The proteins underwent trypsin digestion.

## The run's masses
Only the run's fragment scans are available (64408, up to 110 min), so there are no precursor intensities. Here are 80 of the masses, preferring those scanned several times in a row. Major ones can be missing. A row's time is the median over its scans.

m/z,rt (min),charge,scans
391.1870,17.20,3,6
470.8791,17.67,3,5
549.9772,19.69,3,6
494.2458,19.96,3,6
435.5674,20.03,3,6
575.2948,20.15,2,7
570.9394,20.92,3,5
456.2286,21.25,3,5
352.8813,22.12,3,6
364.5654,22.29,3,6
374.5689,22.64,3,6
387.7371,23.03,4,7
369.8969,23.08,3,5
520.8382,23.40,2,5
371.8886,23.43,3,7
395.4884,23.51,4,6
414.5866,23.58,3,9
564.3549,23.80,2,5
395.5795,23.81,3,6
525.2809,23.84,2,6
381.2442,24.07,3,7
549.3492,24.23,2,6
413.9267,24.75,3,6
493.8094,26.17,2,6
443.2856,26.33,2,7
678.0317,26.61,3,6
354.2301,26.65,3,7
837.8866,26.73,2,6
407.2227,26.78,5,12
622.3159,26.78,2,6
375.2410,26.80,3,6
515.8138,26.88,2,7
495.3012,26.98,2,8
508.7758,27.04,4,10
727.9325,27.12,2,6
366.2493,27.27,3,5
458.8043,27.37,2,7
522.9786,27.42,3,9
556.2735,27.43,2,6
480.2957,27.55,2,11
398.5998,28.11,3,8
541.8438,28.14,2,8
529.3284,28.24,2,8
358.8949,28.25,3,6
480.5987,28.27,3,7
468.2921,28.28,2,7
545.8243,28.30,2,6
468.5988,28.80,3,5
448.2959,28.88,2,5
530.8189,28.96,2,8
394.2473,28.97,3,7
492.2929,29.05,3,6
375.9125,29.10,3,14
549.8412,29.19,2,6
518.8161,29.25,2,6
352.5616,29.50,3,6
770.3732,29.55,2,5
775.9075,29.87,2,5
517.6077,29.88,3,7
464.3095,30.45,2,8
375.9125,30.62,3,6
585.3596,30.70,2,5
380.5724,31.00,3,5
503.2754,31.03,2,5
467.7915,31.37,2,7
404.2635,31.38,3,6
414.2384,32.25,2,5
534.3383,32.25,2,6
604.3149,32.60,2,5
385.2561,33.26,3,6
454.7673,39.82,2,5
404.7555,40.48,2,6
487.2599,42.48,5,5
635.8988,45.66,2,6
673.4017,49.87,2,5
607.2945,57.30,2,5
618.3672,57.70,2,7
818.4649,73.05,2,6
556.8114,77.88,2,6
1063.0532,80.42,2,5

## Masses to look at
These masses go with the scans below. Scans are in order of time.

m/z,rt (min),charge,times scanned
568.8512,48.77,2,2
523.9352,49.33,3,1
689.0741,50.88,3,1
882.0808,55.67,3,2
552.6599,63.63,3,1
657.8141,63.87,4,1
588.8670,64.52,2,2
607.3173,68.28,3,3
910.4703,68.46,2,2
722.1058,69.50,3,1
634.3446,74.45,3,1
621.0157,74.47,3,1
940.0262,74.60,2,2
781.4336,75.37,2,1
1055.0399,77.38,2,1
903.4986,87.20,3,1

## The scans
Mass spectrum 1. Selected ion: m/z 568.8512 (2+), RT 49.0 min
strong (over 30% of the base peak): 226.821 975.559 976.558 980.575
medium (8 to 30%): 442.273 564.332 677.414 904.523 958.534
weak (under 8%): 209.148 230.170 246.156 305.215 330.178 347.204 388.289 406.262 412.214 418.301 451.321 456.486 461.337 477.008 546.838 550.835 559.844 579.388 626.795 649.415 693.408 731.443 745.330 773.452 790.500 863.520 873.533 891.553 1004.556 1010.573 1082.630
Ranking:
#1 (tmtpro)-TASIITAR (99%)
Matched peaks:
y2 246.156
intact tag 305.215
y3-NH3 330.178
y3 347.204
b1 406.262
y4-H2O 442.273
parent-H2O^2+ 559.844
b3 564.332
b4 677.414
y7 731.443
b5 790.500
b6-H2O 873.533
b6 891.553

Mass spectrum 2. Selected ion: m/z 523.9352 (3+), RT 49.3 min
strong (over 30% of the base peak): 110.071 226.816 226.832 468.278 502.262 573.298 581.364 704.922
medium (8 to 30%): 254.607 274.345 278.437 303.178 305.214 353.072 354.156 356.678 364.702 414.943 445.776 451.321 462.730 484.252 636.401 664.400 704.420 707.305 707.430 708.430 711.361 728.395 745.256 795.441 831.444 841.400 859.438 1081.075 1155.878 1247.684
Ranking: none found

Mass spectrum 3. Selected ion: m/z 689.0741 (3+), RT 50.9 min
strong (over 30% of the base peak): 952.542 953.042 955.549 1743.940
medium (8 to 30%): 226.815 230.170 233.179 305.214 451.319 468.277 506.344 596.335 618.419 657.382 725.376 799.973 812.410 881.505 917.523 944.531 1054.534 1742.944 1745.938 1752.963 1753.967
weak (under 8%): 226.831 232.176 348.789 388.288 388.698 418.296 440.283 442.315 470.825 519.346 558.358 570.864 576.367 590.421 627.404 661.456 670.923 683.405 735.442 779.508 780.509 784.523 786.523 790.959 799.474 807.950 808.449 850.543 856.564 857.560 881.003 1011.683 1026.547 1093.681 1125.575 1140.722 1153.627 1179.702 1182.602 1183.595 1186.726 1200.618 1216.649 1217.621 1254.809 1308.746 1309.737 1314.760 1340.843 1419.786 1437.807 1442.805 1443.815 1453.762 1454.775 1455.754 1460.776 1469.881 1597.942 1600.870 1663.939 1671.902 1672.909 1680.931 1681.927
Ranking:
#1 (tmtpro)-YQESLEAGK(tmtpro)K(tmtpro) (99%)
Matched peaks:
intact tag 305.214
a1 440.283
y2^2+ 442.315
y1 451.319
b1 468.277
y3^2+ 470.825
y4^2+ 506.344
y5^2+ 570.864
b2 596.335
y6^2+ 627.404
y7^2+ 670.923
parent-NH3^3+ 683.405
b3 725.376
y8^2+ 735.442
y9-NH3^2+ 790.959
y9^2+ 799.474
y9^2+ 13C 799.973
b9^2+ 807.950
b9^2+ 13C 808.449
b4 812.410
y4 1011.683
a6 1026.547
b6 1054.534
b7 1125.575
y5 1140.722
b8 1182.602
y7 1340.843
y8 1469.881
y9 1597.942

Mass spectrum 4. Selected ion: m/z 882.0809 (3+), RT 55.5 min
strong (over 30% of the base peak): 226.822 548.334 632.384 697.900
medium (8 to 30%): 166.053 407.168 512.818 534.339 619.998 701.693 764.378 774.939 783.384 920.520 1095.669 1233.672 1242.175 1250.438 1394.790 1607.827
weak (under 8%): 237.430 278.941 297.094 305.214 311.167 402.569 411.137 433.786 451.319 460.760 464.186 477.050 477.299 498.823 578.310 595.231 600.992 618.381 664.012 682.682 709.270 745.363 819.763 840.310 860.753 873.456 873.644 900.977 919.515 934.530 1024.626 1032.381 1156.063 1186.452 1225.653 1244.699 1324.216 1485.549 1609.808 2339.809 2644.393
Ranking:
#1 (tmtpro)-K(tmtpro)ESAAPAMPGHDGMGGMGGMM(ox) (85%)
#2 (tmtpro)-K(tmtpro)ESAAPAMPGHDGMGGMGGM(ox)M (15%)
Matched peaks (first sequence):
y1 166.053
y2 297.094
intact tag 305.214
internal-PGHD 407.168
y4 411.137
b2^2+ 433.786
internal-PGHDG 464.186
b3^2+ 477.299
b4^2+ 512.818
b5^2+ 548.334
internal-PGHDGM 595.231
b7^2+ 632.384
b8^2+ 697.900
b10^2+ 774.939
parent-CH4SO^3+ 860.753
b12^2+ 900.977
b4 1024.626
b5 1095.669
y13-CH4SO 1186.452
y13 1250.438
b8 1394.790

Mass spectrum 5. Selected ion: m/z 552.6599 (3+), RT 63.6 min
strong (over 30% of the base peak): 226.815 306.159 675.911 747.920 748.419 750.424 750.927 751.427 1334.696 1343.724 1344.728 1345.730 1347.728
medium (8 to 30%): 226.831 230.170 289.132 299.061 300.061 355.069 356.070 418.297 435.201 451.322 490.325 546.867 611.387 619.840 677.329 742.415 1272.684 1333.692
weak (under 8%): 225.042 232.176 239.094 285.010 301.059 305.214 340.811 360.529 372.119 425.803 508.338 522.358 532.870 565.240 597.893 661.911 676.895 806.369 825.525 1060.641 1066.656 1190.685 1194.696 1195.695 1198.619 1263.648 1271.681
Ranking:
#1 (tmtpro)-LK(tmtpro)ELEEMR (99%)
Matched peaks:
y2-NH3 289.132
intact tag 305.214
y2 306.159
b1 418.297
b2^2+ 425.803
y3 435.201
b3^2+ 490.325
b4^2+ 546.867
b5^2+ 611.387
y7^2+ 619.840
b6^2+ 675.911
y5 677.329
y6 806.369

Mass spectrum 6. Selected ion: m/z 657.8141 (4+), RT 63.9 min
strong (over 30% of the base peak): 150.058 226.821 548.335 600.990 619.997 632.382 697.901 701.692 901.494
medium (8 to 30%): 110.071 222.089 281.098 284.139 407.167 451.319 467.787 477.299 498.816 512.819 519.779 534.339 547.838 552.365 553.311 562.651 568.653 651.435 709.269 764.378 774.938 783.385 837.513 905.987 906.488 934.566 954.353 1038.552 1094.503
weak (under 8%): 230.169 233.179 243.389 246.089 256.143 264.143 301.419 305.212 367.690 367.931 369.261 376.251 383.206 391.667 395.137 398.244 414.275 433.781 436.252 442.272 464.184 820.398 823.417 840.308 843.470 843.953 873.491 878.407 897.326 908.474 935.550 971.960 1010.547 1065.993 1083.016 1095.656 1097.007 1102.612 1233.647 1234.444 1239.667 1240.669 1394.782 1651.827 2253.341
Compared with scan 4, the neutral mass is about 15.99 Da lighter. Shared peaks include that scan's b3^2+, b4^2+, b5, b5^2+, b7^2+, b8, b8^2+ and b10^2+. Moved by the same mass: that scan's y1 to 150.058, y2 to 281.098, y4 to 395.137, y13 to 1234.444.
Ranking:
#1 (tmtpro)-K(tmtpro)ESAAPAMPGHDGMGGMGGMM (99%)
Matched peaks:
imm. H 110.071
y1 150.058
internal-GMG 246.089
y2 281.098
intact tag 305.212
b1^2+ 369.261
y4 395.137
internal-PGHD 407.167
b2^2+ 433.781
b3^2+ 477.299
b4^2+ 512.819
b5^2+ 548.335
b11^3+ 562.651
b12^3+ 600.990
b13^3+ 619.997
b7^2+ 632.382
b8^2+ 697.901
b16^3+ 701.692
b18^3+ 764.378
b10^2+ 774.938
b19^3+ 783.385
b11^2+ 843.470
b5 1095.656
y13 1234.444
b8 1394.782

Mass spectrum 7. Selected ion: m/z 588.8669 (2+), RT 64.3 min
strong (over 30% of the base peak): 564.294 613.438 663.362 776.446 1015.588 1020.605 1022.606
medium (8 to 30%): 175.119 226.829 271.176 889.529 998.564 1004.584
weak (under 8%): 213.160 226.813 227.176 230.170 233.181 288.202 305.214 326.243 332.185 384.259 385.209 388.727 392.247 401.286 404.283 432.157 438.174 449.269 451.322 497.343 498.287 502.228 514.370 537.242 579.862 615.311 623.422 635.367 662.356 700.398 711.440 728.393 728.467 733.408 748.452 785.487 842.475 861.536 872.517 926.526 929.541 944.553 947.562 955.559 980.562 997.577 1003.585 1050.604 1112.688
Ranking:
#1 (tmtpro)-SGDVLLIR (99%)
Matched peaks:
y1 175.119
internal-VL 213.160
internal-LL 227.176
y2-NH3 271.176
y2 288.202
intact tag 305.214
internal-VLL 326.243
y3-NH3 384.259
internal-GDVL 385.209
b1 392.247
y3 401.286
b2 449.269
y4-NH3 497.343
y4 514.370
b3 564.294
parent-H2O^2+ 579.862
y5 613.438
a4 635.367
b4 663.362
y6-NH3 711.440
y6 728.467
a5 748.452
b5 776.446
y7 785.487
a6 861.536
b6 889.529

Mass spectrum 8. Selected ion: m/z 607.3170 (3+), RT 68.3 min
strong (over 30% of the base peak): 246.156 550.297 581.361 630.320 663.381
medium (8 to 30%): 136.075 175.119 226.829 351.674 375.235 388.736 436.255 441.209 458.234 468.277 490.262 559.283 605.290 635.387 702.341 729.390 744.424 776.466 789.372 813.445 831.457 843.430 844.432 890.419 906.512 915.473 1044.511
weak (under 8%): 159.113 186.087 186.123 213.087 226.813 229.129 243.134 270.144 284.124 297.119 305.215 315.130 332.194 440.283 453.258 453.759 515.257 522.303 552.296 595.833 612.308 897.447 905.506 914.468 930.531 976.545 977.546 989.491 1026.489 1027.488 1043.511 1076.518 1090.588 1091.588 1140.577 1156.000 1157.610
Ranking:
#1 (tmtpro)-YLYSVTSPDDSLR (99%)
Matched peaks:
imm. Y 136.075
y1 175.119
intact tag 305.215
y6^2+ 351.674
y3 375.235
a1 440.283
b1 468.277
y4 490.262
b2 581.361
y5 605.290
y6 702.341
b3 744.424
y7 789.372
b4-H2O 813.445
b4 831.457
y8 890.419
b5 930.531
y9 989.491
y10 1076.518
Further peaks fit a co-eluting peptide: (tmtpro)-MNIIEANVATPDAR, charge 3, m/z 607.00; its peaks: y2 246.156, y4 458.234, b2 550.297, y5 559.283, y6 630.320, b3 663.381, y7 729.390, b4 776.466, y8 843.430, b5 905.506, y9 914.468, b6 976.545, y10 1043.511, b7 1090.588

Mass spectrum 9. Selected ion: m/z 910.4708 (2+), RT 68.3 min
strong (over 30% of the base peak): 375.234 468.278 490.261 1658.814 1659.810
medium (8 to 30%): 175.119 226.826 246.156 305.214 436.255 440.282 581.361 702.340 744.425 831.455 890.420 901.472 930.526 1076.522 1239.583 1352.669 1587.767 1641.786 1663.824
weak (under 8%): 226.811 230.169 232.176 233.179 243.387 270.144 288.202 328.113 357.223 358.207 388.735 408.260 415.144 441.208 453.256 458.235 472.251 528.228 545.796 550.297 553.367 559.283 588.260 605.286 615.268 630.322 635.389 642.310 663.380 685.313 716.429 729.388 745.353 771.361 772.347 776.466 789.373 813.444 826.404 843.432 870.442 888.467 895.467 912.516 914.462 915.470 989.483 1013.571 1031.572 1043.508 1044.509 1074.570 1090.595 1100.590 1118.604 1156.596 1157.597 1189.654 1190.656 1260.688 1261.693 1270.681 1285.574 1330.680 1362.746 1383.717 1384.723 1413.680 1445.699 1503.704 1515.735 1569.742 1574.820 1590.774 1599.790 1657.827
The same neutral mass as scan 8, in a different charge state and at about the same time. The peaks in common include that scan's y3, y4, y5, y6, y7, y8, y9 and y10.
Ranking:
#1 (tmtpro)-YLYSVTSPDDSLR (99%)
Matched peaks:
y1 175.119
y2 288.202
intact tag 305.214
internal-PDD 328.113
y3-H2O 357.223
y3-NH3 358.207
y3 375.234
internal-SPDD 415.144
a1 440.282
b1 468.278
y4-H2O 472.251
y4 490.261
internal-PDDSL 528.228
a2 553.367
b2 581.361
y5-NH3 588.260
y5 605.286
y6-NH3 685.313
y6 702.340
a3 716.429
b3 744.425
y7-H2O 771.361
y7-NH3 772.347
y7 789.373
b4-H2O 813.444
b4 831.455
y8 890.420
parent-H2O^2+ 901.472
b5-H2O 912.516
b5 930.526
y9 989.483
b6-H2O 1013.571
b6 1031.572
y10 1076.522
b7-H2O 1100.590
b7 1118.604
y11 1239.583
b9 1330.680
y12 1352.669
b10 1445.699

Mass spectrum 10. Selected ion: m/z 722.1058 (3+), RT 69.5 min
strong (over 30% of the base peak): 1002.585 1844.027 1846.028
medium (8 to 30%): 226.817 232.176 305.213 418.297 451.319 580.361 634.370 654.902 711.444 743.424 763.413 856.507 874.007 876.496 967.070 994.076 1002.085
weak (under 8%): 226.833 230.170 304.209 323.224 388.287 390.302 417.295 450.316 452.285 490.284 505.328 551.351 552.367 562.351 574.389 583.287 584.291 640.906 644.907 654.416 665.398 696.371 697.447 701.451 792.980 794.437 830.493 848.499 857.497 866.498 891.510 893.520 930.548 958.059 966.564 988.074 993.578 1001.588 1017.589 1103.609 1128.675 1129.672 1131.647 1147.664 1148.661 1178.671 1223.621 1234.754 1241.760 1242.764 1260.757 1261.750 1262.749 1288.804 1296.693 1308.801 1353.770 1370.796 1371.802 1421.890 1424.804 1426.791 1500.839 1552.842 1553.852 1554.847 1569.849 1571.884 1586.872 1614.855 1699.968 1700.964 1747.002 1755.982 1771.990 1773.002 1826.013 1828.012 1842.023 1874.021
Ranking:
#1 (tmtpro)-ISEEIK(tmtpro)IYEK(tmtpro) (99%)
Matched peaks:
intact tag 305.213
a1 390.302
b1 418.297
y1 451.319
b2 505.328
y2-H2O 562.351
y2 580.361
b3 634.370
y5^2+ 644.907
b6^2+ 654.902
y6^2+ 701.451
b7^2+ 711.444
y3 743.424
b4 763.413
b8^2+ 792.980
y8^2+ 830.493
b9-H2O^2+ 848.499
y4 856.507
b9^2+ 857.497
y9^2+ 874.007
b5 876.496
y5 1288.804
b6 1308.801
b7 1421.890
y9 1747.002

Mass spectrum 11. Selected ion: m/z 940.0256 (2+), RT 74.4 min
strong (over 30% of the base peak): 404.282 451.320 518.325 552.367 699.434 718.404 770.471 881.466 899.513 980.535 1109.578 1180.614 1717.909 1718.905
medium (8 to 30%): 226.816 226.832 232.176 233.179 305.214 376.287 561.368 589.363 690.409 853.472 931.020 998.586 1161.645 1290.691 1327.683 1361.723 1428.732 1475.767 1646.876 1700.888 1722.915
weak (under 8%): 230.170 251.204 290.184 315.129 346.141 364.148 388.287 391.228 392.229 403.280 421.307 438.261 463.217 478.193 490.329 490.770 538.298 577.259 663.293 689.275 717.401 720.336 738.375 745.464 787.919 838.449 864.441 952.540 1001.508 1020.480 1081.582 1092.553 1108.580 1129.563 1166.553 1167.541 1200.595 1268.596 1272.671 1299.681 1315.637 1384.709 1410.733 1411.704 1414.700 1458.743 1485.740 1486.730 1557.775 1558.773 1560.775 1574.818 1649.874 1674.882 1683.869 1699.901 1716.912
Ranking:
#1 (tmtpro)-VNAEYVEAFTK(tmtpro) (99%)
Matched peaks:
intact tag 305.214
internal-NAE 315.129
internal-AEY-H2O 346.141
internal-AEY 364.148
a1 376.287
b1 404.282
y1 451.320
internal-AEYV 463.217
internal-NAEY 478.193
a2 490.329
b2 518.325
y2 552.367
a3 561.368
b3 589.363
a4 690.409
y3 699.434
b4 718.404
y4 770.471
a5 853.472
b5-NH3 864.441
b5 881.466
y5 899.513
parent-H2O^2+ 931.020
a6 952.540
b6 980.535
y6 998.586
a7 1081.582
b7-NH3 1092.553
b7 1109.578
y7 1161.645
b8 1180.614
y8-H2O 1272.671
y8 1290.691
a9 1299.681
b9 1327.683
y9 1361.723
b10-NH3 1411.704
b10 1428.732
y10-NH3 1458.743
y10 1475.767

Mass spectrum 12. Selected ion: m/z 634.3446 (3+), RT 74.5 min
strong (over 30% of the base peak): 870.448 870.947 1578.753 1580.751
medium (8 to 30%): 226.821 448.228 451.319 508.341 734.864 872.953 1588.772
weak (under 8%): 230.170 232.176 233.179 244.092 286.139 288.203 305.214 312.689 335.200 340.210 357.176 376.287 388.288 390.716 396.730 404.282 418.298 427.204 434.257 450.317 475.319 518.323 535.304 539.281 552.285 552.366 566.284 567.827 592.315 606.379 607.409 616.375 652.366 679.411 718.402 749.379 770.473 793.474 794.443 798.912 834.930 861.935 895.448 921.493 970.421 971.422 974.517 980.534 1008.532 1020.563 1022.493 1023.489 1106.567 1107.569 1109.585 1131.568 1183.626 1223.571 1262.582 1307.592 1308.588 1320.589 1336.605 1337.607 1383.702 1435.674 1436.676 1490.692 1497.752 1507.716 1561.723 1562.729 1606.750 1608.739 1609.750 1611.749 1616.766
Ranking:
#1 (tmtpro)-VNAEYVEAFTK(tmtpro) plus a sodium ion in place of a proton (+21.982 Da), site not determined (40%)
Matched peaks:
intact tag 305.214
a1 376.287
b1 404.282
y1 451.319
b2 518.323
y2 552.366
y7^2+ 592.315
b4 718.402
y10^2+ 749.379
y4 770.473
y5 921.493
b6 980.534
y6 1020.563
b7 1131.568
y7 1183.626
y9 1383.702
y10 1497.752

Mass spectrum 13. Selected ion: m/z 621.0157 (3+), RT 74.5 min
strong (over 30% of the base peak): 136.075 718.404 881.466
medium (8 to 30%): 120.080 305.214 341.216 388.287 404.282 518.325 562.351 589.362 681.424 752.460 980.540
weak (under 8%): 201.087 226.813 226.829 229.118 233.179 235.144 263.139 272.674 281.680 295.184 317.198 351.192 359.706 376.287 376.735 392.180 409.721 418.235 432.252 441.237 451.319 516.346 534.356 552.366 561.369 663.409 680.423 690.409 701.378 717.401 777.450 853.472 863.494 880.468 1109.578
Relative to scan 11, this peptide measures about 18.01 Da lighter. Shared peaks include that scan's b1, b2, b3, b4, b5, b6, b7 and y1. Moved by the same mass: that scan's y2 to 534.356, y3 to 681.424, y4 to 752.460.
Ranking:
#1 (tmtpro)-VNAEYVEAFT(-h2o)K(tmtpro) (90%)
Matched peaks:
imm. F 120.080
imm. Y 136.075
internal-AE 201.087
internal-VE 229.118
internal-YV-CO 235.144
internal-YV 263.139
intact tag 305.214
y3^2+ 341.216
a1 376.287
y4^2+ 376.735
internal-EYV 392.180
b1 404.282
y5-H2O^2+ 432.252
y1 451.319
y2-H2O 516.346
b2 518.325
y2 534.356
a3 561.369
b3 589.362
y3-H2O 663.409
y3 681.424
a4 690.409
b4-NH3 701.378
b4 718.404
y4 752.460
a5 853.472
y5-H2O 863.494
b5 881.466
b6 980.540
b7 1109.578

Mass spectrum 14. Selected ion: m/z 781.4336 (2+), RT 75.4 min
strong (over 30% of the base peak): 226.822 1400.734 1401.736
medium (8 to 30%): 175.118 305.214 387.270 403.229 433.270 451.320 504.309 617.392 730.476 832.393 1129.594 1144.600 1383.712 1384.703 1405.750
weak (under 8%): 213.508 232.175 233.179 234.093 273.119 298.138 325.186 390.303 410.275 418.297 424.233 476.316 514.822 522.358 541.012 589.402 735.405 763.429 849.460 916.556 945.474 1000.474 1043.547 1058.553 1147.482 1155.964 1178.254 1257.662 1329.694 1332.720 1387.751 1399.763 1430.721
Ranking:
#1 (tmtpro)-QAILWQDLDR (99%)
Matched peaks:
y1 175.118
y2-NH3 273.119
intact tag 305.214
y3 403.229
b1 433.270
a2 476.316
b2 504.309
a3 589.402
b3 617.392
b4 730.476
y6 832.393
b5 916.556
y7 945.474
y8 1058.553
y9 1129.594
b9 1387.751

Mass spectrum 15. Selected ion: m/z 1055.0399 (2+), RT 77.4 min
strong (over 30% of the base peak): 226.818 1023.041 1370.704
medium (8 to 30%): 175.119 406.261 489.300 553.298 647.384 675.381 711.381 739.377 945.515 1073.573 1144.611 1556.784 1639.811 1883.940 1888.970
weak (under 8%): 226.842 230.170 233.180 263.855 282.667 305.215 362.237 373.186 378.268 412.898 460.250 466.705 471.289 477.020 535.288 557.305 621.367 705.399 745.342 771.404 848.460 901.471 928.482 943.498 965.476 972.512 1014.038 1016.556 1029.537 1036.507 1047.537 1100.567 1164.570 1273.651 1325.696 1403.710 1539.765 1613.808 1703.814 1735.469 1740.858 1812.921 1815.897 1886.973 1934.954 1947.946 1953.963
Ranking:
#1 (tmtpro)-TM(ox)WPEAGAPGAFIAVDR (99%)
Matched peaks:
y1 175.119
intact tag 305.215
internal-PGAF 373.186
a1 378.268
b1 406.261
y4 460.250
b2-CH4SO 489.300
b2-H2O 535.288
b2 553.298
internal-PGAFIA 557.305
b3-CH4SO 675.381
a3 711.381
b3 739.377
y8 848.460
b5-CH4SO 901.471
y9-NH3 928.482
y9 945.515
b5 965.476
b6-CH4SO 972.512
y10 1016.556
parent-CH4SO^2+ 1023.041
b7-CH4SO 1029.537
b6 1036.507
y11 1073.573
b8-CH4SO 1100.567
y12 1144.611
b8 1164.570
y13 1273.651
y14 1370.704
y15-NH3 1539.765
y15 1556.784
y16-CH4SO 1639.811
y16 1703.814
b16 1934.954

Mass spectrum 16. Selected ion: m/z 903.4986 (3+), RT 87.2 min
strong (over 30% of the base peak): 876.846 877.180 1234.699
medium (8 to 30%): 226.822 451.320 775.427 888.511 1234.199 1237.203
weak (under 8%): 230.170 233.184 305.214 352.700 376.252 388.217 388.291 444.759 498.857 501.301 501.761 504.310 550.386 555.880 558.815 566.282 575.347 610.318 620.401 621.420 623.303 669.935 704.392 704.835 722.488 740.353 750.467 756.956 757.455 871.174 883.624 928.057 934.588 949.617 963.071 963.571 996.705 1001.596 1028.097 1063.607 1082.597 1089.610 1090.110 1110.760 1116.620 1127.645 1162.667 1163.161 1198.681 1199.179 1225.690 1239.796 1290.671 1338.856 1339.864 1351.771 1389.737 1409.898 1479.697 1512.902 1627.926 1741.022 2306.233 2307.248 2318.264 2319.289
Ranking:
#1 (tmtpro)-DAGNIIIDDDDISLLPLHARAR with an M+1 precursor (60%)
Matched peaks:
intact tag 305.214
b5 775.427
b6 888.511
b7 1001.596
b8 1116.620
b19 2306.233
b19 13C 2307.248

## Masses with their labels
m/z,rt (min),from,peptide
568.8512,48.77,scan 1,(tmtpro)-TASIITAR
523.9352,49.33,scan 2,unknown
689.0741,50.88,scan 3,(tmtpro)-YQESLEAGK(tmtpro)K(tmtpro)
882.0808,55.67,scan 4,(tmtpro)-K(tmtpro)ESAAPAMPGHDGMGGMGGMM(ox) (site uncertain)
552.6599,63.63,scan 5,(tmtpro)-LK(tmtpro)ELEEMR
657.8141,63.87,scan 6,(tmtpro)-K(tmtpro)ESAAPAMPGHDGMGGMGGMM
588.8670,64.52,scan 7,(tmtpro)-SGDVLLIR
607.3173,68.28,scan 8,(tmtpro)-YLYSVTSPDDSLR
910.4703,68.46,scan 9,(tmtpro)-YLYSVTSPDDSLR
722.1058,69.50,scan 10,(tmtpro)-ISEEIK(tmtpro)IYEK(tmtpro)
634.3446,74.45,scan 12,"(tmtpro)-VNAEYVEAFTK(tmtpro) plus a sodium ion in place of a proton (+21.982 Da), site not determined (only a guess)"
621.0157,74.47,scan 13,(tmtpro)-VNAEYVEAFT(-h2o)K(tmtpro)
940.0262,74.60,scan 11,(tmtpro)-VNAEYVEAFTK(tmtpro)
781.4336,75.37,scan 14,(tmtpro)-QAILWQDLDR
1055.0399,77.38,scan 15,(tmtpro)-TM(ox)WPEAGAPGAFIAVDR
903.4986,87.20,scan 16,(tmtpro)-DAGNIIIDDDDISLLPLHARAR with an M+1 precursor (uncertain)